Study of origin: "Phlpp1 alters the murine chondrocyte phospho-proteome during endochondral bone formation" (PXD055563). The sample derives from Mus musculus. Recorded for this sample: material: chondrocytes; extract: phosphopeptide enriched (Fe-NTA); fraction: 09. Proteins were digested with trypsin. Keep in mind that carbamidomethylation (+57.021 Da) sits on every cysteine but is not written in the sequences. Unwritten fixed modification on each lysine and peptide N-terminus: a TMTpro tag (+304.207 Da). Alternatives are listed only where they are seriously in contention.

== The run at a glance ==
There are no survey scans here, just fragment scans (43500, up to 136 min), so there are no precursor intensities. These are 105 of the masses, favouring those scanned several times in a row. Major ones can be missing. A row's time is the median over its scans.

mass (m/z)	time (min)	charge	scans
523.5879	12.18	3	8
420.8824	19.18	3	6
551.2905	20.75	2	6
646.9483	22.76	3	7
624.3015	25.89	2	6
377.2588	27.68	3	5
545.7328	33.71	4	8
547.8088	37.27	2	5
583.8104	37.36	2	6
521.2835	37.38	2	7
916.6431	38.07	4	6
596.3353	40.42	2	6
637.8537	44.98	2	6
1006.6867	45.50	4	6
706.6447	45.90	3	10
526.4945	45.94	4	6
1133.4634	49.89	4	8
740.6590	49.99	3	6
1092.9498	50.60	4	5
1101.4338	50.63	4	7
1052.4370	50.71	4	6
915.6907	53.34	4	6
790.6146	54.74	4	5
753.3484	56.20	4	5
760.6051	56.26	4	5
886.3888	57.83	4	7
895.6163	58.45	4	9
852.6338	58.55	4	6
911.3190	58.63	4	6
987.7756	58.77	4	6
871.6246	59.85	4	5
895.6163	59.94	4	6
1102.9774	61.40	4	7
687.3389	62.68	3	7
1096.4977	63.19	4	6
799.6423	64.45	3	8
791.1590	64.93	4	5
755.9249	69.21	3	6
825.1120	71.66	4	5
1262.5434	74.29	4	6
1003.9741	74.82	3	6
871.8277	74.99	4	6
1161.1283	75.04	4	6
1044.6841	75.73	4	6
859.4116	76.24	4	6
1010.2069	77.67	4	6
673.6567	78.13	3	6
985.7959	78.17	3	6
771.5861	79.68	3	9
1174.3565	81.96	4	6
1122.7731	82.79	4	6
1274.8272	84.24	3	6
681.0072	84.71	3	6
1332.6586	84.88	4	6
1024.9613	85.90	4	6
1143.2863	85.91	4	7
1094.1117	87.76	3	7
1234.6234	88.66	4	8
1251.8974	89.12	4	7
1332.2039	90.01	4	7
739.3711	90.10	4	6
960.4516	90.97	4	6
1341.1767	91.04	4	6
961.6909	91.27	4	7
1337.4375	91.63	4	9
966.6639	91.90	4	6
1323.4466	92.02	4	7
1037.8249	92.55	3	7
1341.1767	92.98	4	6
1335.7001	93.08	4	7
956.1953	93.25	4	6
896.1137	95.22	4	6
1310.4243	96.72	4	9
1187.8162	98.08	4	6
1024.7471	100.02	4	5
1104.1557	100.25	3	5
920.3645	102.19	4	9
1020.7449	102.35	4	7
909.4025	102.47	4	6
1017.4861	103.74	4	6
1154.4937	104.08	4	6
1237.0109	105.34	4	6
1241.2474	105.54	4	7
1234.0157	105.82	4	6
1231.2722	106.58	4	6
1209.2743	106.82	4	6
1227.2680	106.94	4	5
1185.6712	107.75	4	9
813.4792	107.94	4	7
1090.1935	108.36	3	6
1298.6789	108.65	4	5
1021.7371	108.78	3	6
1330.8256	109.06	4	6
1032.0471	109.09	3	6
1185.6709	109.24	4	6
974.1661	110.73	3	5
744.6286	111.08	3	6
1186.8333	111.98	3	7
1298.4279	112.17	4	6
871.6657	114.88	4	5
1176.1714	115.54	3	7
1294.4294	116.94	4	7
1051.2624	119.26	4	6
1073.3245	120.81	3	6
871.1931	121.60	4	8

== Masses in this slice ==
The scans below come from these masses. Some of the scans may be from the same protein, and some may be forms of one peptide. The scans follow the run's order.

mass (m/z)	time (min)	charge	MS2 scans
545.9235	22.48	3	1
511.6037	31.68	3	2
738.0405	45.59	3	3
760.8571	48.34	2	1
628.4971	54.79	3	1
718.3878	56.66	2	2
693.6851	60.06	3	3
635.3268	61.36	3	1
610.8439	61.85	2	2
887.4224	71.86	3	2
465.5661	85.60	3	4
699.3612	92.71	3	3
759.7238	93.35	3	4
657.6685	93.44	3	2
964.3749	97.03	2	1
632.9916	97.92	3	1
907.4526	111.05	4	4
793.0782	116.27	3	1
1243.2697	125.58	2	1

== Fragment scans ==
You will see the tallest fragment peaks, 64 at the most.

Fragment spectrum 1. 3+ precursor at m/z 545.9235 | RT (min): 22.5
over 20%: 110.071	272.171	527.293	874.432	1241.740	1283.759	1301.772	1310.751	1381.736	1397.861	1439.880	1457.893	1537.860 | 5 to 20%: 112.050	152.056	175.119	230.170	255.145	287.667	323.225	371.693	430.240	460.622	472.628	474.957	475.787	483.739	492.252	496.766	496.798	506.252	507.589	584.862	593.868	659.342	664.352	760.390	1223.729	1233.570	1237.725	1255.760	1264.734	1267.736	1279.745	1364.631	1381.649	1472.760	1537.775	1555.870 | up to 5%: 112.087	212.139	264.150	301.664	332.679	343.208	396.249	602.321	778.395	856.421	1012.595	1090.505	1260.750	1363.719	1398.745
Leading candidate: GGGS[Phospho]GGTNHPSAPR
Confidence in the match: very high
From: Protein PRRC2A (Prrc2a, Q7TSC1)
Identified fragments: {"175.119": "y1", "272.171": "y2", "343.208": "y3", "430.240": "y4", "527.293": "y5", "264.150": "y5^2", "664.352": "y6", "332.679": "y6^2", "778.395": "y7", "255.145": "y2-NH3", "602.321": "b5-H3PO4", "659.342": "b6-H3PO4", "760.390": "b7-H3PO4", "874.432": "b8-H3PO4", "506.252": "b9-H3PO4^2", "110.071": "Imm-H", "112.087": "Imm-R-NH3"}

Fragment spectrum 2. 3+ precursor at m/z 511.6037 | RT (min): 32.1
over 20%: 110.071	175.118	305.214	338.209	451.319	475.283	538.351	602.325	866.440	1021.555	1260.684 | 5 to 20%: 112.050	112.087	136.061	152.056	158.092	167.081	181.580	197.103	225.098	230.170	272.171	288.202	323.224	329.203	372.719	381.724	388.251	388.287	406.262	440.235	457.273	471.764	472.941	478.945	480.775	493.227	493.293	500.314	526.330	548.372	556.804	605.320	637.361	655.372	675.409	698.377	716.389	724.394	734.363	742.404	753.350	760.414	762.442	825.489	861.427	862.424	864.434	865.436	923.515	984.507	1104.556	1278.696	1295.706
Leading candidate: TS[Phospho]PTSHSK
Confidence in the match: high
From: Telomere-associated protein RIF1 (Rif1, Q6PR54)
Identified fragments: {"451.319": "y1", "538.351": "y2", "675.409": "y3", "338.209": "y3^2", "762.442": "y4", "381.724": "y4^2", "480.775": "y6^2", "406.262": "b1", "329.203": "y3-H2O^2", "372.719": "y4-H2O^2", "471.764": "y6-H2O^2", "475.283": "b2-H3PO4", "753.350": "b4-H2O", "760.414": "b5-H3PO4", "984.507": "b7-H3PO4", "478.945": "parent-H3PO4^3", "197.103": "internal SH-CO", "225.098": "internal SH", "110.071": "Imm-H", "305.214": "intact tag"}

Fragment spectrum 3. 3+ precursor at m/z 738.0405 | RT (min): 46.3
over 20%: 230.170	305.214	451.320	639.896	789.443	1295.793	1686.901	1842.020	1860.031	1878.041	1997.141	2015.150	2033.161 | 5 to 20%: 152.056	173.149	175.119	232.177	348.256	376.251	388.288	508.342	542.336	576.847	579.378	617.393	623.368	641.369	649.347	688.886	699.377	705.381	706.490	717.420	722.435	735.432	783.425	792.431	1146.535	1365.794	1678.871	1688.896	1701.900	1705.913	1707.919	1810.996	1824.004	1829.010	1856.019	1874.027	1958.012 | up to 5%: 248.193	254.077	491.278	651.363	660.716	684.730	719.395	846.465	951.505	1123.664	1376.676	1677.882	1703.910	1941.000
Leading candidate: ASTSKS[Phospho]ES[Phospho]SQK
Confidence in the match: low
Runners-up: ASTSKS[Phospho]ESS[Phospho]QK (very low)
Localization is not certain.
From: Small ribosomal subunit protein eS6 (Rps6, P62754), if the peptide is right
Identified fragments for the first candidate: {"451.320": "y1", "579.378": "y2", "376.251": "b1", "651.363": "b4", "542.336": "b5^2", "735.432": "y4-H3PO4", "576.847": "b6-H3PO4^2", "641.369": "b7-H3PO4^2", "348.256": "a1", "623.368": "a4", "705.381": "parent-H3PO4^3", "305.214": "intact tag"}

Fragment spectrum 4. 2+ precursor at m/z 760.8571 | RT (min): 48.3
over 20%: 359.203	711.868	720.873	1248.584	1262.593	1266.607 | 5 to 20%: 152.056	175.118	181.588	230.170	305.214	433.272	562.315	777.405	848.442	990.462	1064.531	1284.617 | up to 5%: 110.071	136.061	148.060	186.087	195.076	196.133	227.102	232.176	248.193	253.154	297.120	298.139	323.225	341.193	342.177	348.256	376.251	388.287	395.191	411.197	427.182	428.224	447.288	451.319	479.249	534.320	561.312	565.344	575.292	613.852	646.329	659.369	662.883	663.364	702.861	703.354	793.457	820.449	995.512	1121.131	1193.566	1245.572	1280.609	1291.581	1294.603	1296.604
Leading candidate: QTENAFS[Phospho]PSR
Confidence in the match: very high
From: Caldesmon 1 (Cald1, E9QA16)
Identified fragments: {"175.118": "y1", "359.203": "y3", "433.272": "b1", "534.320": "b2", "663.364": "b3", "777.405": "b4", "848.442": "b5", "995.512": "b6", "341.193": "y3-H2O", "342.177": "y3-NH3", "428.224": "y4-H3PO4", "575.292": "y5-H3PO4", "990.462": "y9-H3PO4", "646.329": "b3-NH3", "1064.531": "b7-H3PO4", "820.449": "a5", "711.868": "parent-H3PO4^2", "305.214": "intact tag"}

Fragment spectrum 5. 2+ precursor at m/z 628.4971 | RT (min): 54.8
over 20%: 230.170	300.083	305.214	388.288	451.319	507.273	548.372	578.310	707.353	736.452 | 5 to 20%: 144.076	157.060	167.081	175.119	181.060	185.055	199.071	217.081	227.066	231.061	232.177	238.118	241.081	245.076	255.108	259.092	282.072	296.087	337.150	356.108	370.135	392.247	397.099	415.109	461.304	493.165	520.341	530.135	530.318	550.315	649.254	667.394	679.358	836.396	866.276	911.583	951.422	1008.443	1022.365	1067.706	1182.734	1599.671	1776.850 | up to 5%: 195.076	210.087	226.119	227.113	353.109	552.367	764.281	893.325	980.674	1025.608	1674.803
Leading candidate: not identified

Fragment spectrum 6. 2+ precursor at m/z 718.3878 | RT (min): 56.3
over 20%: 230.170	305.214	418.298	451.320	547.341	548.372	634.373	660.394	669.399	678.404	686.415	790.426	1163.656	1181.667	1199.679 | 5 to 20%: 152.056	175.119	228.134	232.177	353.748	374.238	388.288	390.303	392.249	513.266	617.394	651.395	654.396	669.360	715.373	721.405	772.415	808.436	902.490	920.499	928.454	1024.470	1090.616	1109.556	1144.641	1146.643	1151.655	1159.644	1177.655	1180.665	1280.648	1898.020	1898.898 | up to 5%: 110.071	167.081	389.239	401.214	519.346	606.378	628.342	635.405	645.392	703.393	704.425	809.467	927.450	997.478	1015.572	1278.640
Leading candidate: LESSS[Phospho]PK
Confidence in the match: high
From: Telomere-associated protein RIF1 (Rif1, Q6PR54)
Identified fragments: {"451.320": "y1", "548.372": "y2", "715.373": "y3", "418.298": "b1", "547.341": "b2", "634.373": "b3", "721.405": "b4", "617.394": "y3-H3PO4", "704.425": "y4-H3PO4", "920.499": "y6-H3PO4", "703.393": "b4-H2O", "790.426": "b5-H3PO4", "390.303": "a1", "519.346": "a2", "606.378": "a3", "669.399": "parent-H3PO4^2", "305.214": "intact tag"}

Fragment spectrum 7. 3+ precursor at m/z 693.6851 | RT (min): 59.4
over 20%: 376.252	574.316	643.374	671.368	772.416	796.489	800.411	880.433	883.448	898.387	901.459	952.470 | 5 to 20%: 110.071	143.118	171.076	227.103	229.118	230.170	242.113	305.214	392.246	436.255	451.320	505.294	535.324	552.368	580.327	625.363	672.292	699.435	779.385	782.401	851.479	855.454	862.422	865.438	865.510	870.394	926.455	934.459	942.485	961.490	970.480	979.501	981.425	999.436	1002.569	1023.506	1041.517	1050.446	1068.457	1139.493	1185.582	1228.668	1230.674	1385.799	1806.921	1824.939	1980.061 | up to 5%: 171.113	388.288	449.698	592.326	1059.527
Leading candidate: SANDSTVHS[Phospho]PFTK
Confidence in the match: very high
From: Ubiquitin-associated protein 2-like (Ubap2l, Q80X50)
Identified fragments: {"451.320": "y1", "552.368": "y2", "699.435": "y3", "796.489": "y4", "392.246": "b1", "779.385": "b5", "880.433": "b6", "979.501": "b7", "865.510": "y5-H3PO4", "1002.569": "y6-H3PO4", "862.422": "b6-H2O", "961.490": "b7-H2O", "1185.582": "b9-H3PO4", "110.071": "Imm-H", "305.214": "intact tag"}

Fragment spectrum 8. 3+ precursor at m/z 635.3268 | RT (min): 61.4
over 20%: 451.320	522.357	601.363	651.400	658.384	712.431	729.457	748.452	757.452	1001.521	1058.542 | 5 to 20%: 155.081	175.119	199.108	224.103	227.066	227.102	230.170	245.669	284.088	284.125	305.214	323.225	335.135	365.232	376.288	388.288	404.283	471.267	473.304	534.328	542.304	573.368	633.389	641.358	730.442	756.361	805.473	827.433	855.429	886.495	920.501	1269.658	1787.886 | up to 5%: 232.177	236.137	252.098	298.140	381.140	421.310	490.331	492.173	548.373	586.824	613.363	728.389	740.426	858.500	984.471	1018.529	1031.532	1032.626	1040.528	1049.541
Leading candidate: VS[Phospho]QGVEDGPEAK
Confidence in the match: very high
From: SUMO-activating enzyme subunit 1 (Sae1, Q9R1T2)
Identified fragments: {"451.320": "y1", "522.357": "y2", "651.400": "y3", "748.452": "y4", "805.473": "y5", "920.501": "y6", "1049.541": "y7", "404.283": "b1", "756.361": "b4", "855.429": "b5", "984.471": "b6", "633.389": "y3-H2O", "730.442": "y4-H2O", "1031.532": "y7-H2O", "473.304": "b2-H3PO4", "601.363": "b3-H3PO4", "658.384": "b4-H3PO4", "757.452": "b5-H3PO4", "886.495": "b6-H3PO4", "1001.521": "b7-H3PO4", "1058.542": "b8-H3PO4", "376.288": "a1", "827.433": "a5", "155.081": "internal GP", "199.108": "internal PE-CO", "227.102": "internal PE", "284.125": "internal GPE", "298.140": "internal PEA", "305.214": "intact tag"}

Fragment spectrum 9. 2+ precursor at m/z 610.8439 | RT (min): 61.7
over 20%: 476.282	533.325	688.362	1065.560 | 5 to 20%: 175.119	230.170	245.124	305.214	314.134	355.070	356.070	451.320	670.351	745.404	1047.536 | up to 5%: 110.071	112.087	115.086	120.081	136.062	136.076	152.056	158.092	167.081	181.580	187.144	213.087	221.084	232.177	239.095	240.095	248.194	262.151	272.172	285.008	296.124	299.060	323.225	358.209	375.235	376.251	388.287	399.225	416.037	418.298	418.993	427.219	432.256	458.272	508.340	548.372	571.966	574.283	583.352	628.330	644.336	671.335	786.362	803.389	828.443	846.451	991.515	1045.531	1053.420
Leading candidate: LDPDTISR
Confidence in the match: very high
From: Prolyl 4-hydroxylase subunit alpha-2 (P4ha2, Q60716)
Identified fragments: {"175.119": "y1", "262.151": "y2", "375.235": "y3", "476.282": "y4", "688.362": "y6", "803.389": "y7", "418.298": "b1", "533.325": "b2", "745.404": "b4", "846.451": "b5", "158.092": "y1-NH3", "245.124": "y2-NH3", "358.209": "y3-NH3", "458.272": "y4-H2O", "574.283": "y5-NH3", "670.351": "y6-H2O", "671.335": "y6-NH3", "786.362": "y7-NH3", "828.443": "b5-H2O", "213.087": "internal DP", "296.124": "internal PDT-H2O", "314.134": "internal PDT", "427.219": "internal PDTI", "112.087": "Imm-R-NH3", "305.214": "intact tag"}

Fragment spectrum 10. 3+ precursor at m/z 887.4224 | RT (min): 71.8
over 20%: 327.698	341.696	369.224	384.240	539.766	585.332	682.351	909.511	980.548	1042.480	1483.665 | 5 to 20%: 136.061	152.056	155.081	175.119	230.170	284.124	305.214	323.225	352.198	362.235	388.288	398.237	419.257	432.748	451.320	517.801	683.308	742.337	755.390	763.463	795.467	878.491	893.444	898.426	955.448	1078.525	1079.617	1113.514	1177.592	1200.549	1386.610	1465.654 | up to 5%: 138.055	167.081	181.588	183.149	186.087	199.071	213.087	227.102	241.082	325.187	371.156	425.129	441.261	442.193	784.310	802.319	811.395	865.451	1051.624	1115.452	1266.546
Leading candidate: GGPS[Phospho]PLNAVPGESASGSEPSEPPR
Confidence in the match: very high
From: Protein PRRC2A (Prrc2a, Q7TSC1)
Identified fragments: {"175.119": "y1", "369.224": "y3", "682.351": "y6", "811.395": "y7", "898.426": "y8", "955.448": "y9", "1042.480": "y10", "1113.514": "y11", "1200.549": "y12", "1386.610": "y14", "1483.665": "y15", "742.337": "y15^2", "362.235": "b1", "419.257": "b2", "683.308": "b4", "893.444": "b6", "1078.525": "b8", "1177.592": "b9", "352.198": "y3-NH3", "1465.654": "y15-H2O", "585.332": "b4-H3PO4", "795.467": "b6-H3PO4", "909.511": "b7-H3PO4", "980.548": "b8-H3PO4", "1079.617": "b9-H3PO4", "865.451": "a6", "155.081": "internal GP", "186.087": "internal NA", "227.102": "internal EP", "284.124": "internal PGE", "325.187": "internal PLN", "371.156": "internal PGES", "398.237": "internal LNAV", "442.193": "internal PGESA", "305.214": "intact tag"}

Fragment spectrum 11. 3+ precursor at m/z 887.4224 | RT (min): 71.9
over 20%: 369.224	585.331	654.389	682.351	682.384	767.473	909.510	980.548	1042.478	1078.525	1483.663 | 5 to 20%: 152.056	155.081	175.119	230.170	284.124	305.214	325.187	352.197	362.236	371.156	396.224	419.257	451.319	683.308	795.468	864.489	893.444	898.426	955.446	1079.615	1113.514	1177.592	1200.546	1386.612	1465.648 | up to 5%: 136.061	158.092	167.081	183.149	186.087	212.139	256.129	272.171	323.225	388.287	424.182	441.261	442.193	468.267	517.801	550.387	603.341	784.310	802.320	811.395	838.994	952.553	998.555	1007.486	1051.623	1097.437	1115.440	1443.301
The same precursor as scan 10 and at about the same time. The peaks in common include that scan's y7, y8, y9, y10, y11, y12, y14 and y15.
Leading candidate: GGPS[Phospho]PLNAVPGESASGSEPSEPPR
Confidence in the match: very high
From: Protein PRRC2A (Prrc2a, Q7TSC1)
Identified fragments: {"175.119": "y1", "272.171": "y2", "369.224": "y3", "682.351": "y6", "811.395": "y7", "898.426": "y8", "955.446": "y9", "1042.478": "y10", "1113.514": "y11", "1200.546": "y12", "1386.612": "y14", "1483.663": "y15", "362.236": "b1", "419.257": "b2", "683.308": "b4", "893.444": "b6", "1007.486": "b7", "1078.525": "b8", "1177.592": "b9", "158.092": "y1-NH3", "352.197": "y3-NH3", "1465.648": "y15-H2O", "585.331": "b4-H3PO4", "682.384": "b5-H3PO4", "795.468": "b6-H3PO4", "909.510": "b7-H3PO4", "980.548": "b8-H3PO4", "1079.615": "b9-H3PO4", "155.081": "internal GP", "186.087": "internal NA", "284.124": "internal PGE", "325.187": "internal PLN", "371.156": "internal PGES", "396.224": "internal PLNA", "442.193": "internal PGESA", "305.214": "intact tag"}

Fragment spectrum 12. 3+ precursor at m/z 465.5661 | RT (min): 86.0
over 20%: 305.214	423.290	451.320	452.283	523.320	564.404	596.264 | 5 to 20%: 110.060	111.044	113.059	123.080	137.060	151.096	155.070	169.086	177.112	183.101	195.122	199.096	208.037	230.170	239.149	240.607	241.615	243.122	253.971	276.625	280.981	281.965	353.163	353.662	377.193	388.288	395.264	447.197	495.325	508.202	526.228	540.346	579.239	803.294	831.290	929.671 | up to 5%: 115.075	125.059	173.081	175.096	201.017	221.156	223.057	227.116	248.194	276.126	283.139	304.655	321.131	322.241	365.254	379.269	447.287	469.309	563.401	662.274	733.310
Leading candidate: unknown

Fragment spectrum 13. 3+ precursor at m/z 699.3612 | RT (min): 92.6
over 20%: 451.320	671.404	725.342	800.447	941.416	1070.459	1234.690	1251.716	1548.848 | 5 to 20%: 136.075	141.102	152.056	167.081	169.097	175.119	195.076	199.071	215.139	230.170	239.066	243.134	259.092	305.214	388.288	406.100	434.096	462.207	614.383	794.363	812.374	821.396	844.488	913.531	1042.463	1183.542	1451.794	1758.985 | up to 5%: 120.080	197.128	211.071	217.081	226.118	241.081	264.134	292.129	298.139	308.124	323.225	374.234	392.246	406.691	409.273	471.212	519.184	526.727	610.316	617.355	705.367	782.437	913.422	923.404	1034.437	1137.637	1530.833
Leading candidate: no confident match

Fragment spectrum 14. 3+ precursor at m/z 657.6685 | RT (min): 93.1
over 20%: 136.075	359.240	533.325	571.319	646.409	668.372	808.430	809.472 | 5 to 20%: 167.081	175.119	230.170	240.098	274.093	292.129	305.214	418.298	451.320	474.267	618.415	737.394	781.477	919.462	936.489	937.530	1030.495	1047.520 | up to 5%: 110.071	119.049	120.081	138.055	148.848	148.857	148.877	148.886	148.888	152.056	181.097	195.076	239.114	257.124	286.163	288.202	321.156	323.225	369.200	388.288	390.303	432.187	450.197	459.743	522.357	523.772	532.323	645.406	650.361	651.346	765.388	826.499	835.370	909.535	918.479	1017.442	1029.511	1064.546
Leading candidate: IDLYQQAS[Phospho]PPDALR
Confidence in the match: very high
From: Protein PRRC2A (Prrc2a, Q7TSC1)
Identified fragments: {"175.119": "y1", "288.202": "y2", "359.240": "y3", "474.267": "y4", "571.319": "y5", "286.163": "y5^2", "668.372": "y6", "835.370": "y7", "418.298": "b1", "533.325": "b2", "646.409": "b3", "809.472": "b4", "937.530": "b5", "650.361": "y6-H2O", "651.346": "y6-NH3", "737.394": "y7-H3PO4", "369.200": "y7-H3PO4^2", "808.430": "y8-H3PO4", "936.489": "y9-H3PO4", "1017.442": "y9-NH3", "1064.546": "y10-H3PO4", "390.303": "a1", "618.415": "a3", "781.477": "a4", "909.535": "a5", "257.124": "internal QQ", "292.129": "internal YQ", "136.075": "Imm-Y", "305.214": "intact tag"}

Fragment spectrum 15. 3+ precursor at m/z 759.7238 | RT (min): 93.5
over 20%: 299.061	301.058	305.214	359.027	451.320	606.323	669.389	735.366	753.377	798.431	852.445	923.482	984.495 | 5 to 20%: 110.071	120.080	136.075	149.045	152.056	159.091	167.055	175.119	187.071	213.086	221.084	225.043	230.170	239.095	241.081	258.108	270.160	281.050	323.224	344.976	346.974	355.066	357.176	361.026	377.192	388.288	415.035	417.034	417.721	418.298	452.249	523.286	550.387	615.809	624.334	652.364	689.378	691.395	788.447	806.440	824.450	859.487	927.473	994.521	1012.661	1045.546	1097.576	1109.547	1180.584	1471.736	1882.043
Leading candidate: M[Oxidation]ATEVAADALGEEW[Dioxidation]K
Confidence in the match: high
From: Small ribosomal subunit protein eS6 (Rps6, P62754)
Identified fragments: {"451.320": "y1", "669.389": "y2", "798.431": "y3", "927.473": "y4", "984.495": "y5", "1097.576": "y6", "452.249": "b1", "523.286": "b2", "624.334": "b3", "753.377": "b4", "852.445": "b5", "923.482": "b6", "994.521": "b7", "1109.547": "b8", "1180.584": "b9", "652.364": "y2-NH3", "606.323": "b3-H2O", "689.378": "b4-CH4SO", "735.366": "b4-H2O", "788.447": "b5-CH4SO", "859.487": "b6-CH4SO", "1045.546": "b8-CH4SO", "824.450": "a5", "187.071": "internal AD", "258.108": "internal AAD", "357.176": "internal VAAD", "159.091": "Imm-W", "305.214": "intact tag"}

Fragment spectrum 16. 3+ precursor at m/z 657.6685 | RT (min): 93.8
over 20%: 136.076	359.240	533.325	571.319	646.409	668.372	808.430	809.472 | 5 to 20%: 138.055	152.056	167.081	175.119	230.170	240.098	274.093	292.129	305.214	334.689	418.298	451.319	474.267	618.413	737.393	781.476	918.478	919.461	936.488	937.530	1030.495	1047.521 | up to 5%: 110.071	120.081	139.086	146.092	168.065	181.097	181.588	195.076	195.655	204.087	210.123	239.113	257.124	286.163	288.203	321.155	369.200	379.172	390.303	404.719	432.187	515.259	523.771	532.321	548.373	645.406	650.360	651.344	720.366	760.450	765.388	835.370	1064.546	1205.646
Same precursor as scan 14. Shared peaks include scan 14's y1, y2, y3, y4, y5, y5^2, y6 and y7.
Leading candidate: IDLYQQAS[Phospho]PPDALR
Confidence in the match: very high
From: Protein PRRC2A (Prrc2a, Q7TSC1)
Identified fragments: {"175.119": "y1", "288.203": "y2", "359.240": "y3", "474.267": "y4", "571.319": "y5", "286.163": "y5^2", "668.372": "y6", "334.689": "y6^2", "835.370": "y7", "418.298": "b1", "533.325": "b2", "646.409": "b3", "809.472": "b4", "937.530": "b5", "650.360": "y6-H2O", "651.344": "y6-NH3", "737.393": "y7-H3PO4", "369.200": "y7-H3PO4^2", "808.430": "y8-H3PO4", "404.719": "y8-H3PO4^2", "936.488": "y9-H3PO4", "1064.546": "y10-H3PO4", "1205.646": "b8-H3PO4", "390.303": "a1", "618.413": "a3", "781.476": "a4", "257.124": "internal QQ", "292.129": "internal YQ", "136.076": "Imm-Y", "305.214": "intact tag"}

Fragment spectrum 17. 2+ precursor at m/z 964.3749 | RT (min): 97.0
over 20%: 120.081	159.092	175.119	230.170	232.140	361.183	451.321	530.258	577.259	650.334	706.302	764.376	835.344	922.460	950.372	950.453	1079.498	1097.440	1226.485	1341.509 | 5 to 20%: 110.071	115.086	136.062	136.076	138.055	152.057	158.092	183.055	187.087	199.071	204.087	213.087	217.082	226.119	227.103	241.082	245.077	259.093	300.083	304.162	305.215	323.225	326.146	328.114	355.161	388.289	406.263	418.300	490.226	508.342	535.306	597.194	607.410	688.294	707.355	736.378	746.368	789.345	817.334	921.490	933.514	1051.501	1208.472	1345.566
Leading candidate: S[Phospho]DDEFDEESEEGR
Confidence in the match: very high
From: Serine/threonine-protein kinase OSR1 (Oxsr1, Q6P9R2)
Identified fragments: {"175.119": "y1", "232.140": "y2", "361.183": "y3", "490.226": "y4", "577.259": "y5", "706.302": "y6", "835.344": "y7", "950.372": "y8", "1097.440": "y9", "1226.485": "y10", "1341.509": "y11", "158.092": "y1-NH3", "688.294": "y6-H2O", "817.334": "y7-H2O", "1208.472": "y10-H2O", "120.081": "Imm-F", "305.215": "intact tag"}

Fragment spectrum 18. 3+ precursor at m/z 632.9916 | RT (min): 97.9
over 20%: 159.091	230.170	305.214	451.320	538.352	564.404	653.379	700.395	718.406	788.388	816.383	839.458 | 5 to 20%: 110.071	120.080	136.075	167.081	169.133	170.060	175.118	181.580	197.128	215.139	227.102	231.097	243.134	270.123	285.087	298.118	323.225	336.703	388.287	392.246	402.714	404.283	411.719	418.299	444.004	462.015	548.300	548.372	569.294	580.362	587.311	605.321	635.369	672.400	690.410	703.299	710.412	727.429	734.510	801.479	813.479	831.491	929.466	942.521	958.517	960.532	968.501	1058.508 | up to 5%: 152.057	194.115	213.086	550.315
Leading candidate: SS[Phospho]SGLLEWDSK
Confidence in the match: low
Runners-up: SSS[Phospho]GLLEWDSK (low)
Localization is not certain.
From: Heterogeneous nuclear ribonucleoprotein L (Hnrnpl, Q8R081)
Identified fragments for the first candidate: {"451.320": "y1", "538.352": "y2", "653.379": "y3", "839.458": "y4", "968.501": "y5", "392.246": "b1", "703.299": "b4", "816.383": "b5", "929.466": "b6", "1058.508": "b7", "635.369": "y3-H2O", "411.719": "y4-NH3^2", "548.300": "b3-H3PO4", "605.321": "b4-H3PO4", "718.406": "b5-H3PO4", "831.491": "b6-H3PO4", "960.532": "b7-H3PO4", "788.388": "a5", "215.139": "internal LE-CO", "243.134": "internal LE", "159.091": "Imm-W", "305.214": "intact tag"}

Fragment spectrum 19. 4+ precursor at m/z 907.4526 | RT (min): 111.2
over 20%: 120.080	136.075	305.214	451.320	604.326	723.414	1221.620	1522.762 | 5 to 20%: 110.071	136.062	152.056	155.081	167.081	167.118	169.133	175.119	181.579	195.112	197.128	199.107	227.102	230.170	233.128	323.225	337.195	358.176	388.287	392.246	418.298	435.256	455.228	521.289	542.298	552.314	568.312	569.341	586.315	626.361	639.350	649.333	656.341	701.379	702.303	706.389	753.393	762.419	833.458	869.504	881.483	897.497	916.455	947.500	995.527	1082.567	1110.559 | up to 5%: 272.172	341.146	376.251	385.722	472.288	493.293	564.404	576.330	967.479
Leading candidate: SET[Phospho]PPVPPPPPYLANYPGFPENGTPGPPISR
Confidence in the match: high
From: Protein PRRC2A (Prrc2a, Q7TSC1)
Identified fragments: {"175.119": "y1", "472.288": "y4", "569.341": "y5", "626.361": "y6", "723.414": "y7", "881.483": "y9", "995.527": "y10", "1221.620": "y12", "1522.762": "y15", "392.246": "b1", "521.289": "b2", "702.303": "b3", "552.314": "y5-NH3", "706.389": "y7-NH3", "604.326": "b3-H3PO4", "701.379": "b4-H3PO4", "897.497": "b6-H3PO4", "493.293": "a2", "155.081": "internal PG", "167.118": "internal PP-CO", "169.133": "internal PV-CO", "195.112": "internal PP", "197.128": "internal PV", "199.107": "internal TP", "227.102": "internal PE", "341.146": "internal PEN", "358.176": "internal PPY", "455.228": "internal PPPY", "542.298": "internal PPYLA", "568.312": "internal PPPYL", "639.350": "internal PPPYLA", "649.333": "internal PPPPPY", "656.341": "internal PPYLAN", "120.080": "Imm-F", "136.075": "Imm-Y", "305.214": "intact tag"}

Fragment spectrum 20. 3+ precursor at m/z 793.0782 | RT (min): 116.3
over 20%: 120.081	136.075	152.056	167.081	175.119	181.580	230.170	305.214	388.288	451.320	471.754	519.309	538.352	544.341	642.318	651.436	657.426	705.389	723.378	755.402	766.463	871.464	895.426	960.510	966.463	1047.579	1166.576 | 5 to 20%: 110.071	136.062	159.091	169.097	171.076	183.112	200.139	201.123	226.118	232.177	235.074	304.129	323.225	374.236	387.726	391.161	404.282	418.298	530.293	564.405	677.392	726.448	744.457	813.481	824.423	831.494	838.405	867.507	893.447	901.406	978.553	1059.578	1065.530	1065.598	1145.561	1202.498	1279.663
Leading candidate: S[Phospho]GLLSSFSLSM[Oxidation]TDLSK
Confidence in the match: very high
From: Kinesin-like protein KIF16B (Kif16b, B1AVY7)
Identified fragments: {"451.320": "y1", "538.352": "y2", "651.436": "y3", "766.463": "y4", "867.507": "y5", "642.318": "b3", "755.402": "b4", "544.341": "b3-H3PO4", "657.426": "b4-H3PO4", "744.457": "b5-H3PO4", "824.423": "b5-H2O", "831.494": "b6-H3PO4", "978.553": "b7-H3PO4", "1065.598": "b8-H3PO4", "1145.561": "b8-H2O", "120.081": "Imm-F", "305.214": "intact tag"}

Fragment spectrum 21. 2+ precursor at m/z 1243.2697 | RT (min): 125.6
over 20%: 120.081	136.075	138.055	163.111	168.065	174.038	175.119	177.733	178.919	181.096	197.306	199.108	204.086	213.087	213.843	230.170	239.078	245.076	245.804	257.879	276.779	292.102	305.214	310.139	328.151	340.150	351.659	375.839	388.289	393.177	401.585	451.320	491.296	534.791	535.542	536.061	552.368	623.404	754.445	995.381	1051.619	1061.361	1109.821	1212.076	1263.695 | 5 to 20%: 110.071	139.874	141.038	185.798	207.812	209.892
Leading candidate: unidentified

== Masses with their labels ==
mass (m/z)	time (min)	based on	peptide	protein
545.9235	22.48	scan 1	GGGS[Phospho]GGTNHPSAPR	Prrc2a
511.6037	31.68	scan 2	TS[Phospho]PTSHSK	Rif1
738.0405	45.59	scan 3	ASTSKS[Phospho]ES[Phospho]SQK (only a guess)	Rps6, if the peptide is right
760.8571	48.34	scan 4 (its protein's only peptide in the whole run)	QTENAFS[Phospho]PSR	Cald1 (rests on one peptide)
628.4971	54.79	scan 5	unassigned	-
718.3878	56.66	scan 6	LESSS[Phospho]PK	Rif1
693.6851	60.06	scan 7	SANDSTVHS[Phospho]PFTK	Ubap2l
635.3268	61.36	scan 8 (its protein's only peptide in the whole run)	VS[Phospho]QGVEDGPEAK	Sae1 (rests on one peptide)
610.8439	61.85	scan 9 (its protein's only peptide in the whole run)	LDPDTISR	P4ha2 (rests on one peptide)
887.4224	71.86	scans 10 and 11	GGPS[Phospho]PLNAVPGESASGSEPSEPPR	Prrc2a
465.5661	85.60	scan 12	unassigned	-
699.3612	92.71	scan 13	unassigned	-
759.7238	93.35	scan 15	M[Oxidation]ATEVAADALGEEW[Dioxidation]K	Rps6
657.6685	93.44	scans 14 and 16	IDLYQQAS[Phospho]PPDALR	Prrc2a
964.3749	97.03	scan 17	S[Phospho]DDEFDEESEEGR	Oxsr1
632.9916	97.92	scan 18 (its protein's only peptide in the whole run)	SS[Phospho]SGLLEWDSK (site uncertain)	Hnrnpl (rests on one peptide)
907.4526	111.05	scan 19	SET[Phospho]PPVPPPPPYLANYPGFPENGTPGPPISR	Prrc2a
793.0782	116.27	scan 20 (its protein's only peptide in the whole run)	S[Phospho]GLLSSFSLSM[Oxidation]TDLSK	Kif16b (rests on one peptide)
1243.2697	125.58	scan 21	unassigned	-

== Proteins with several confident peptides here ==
- Scans 1, 10, 11, 14, 16 and 19: 4 peptides of Protein PRRC2A (Prrc2a, Q7TSC1). These scans cover residues 823-853, 1065-1078, 1684-1707 and 2107-2120 of its 2158 residues.
- Scans 2 and 6: 2 peptides of Telomere-associated protein RIF1 (Rif1, Q6PR54). These scans cover residues 1025-1031 and 2190-2197 of its 2419 residues.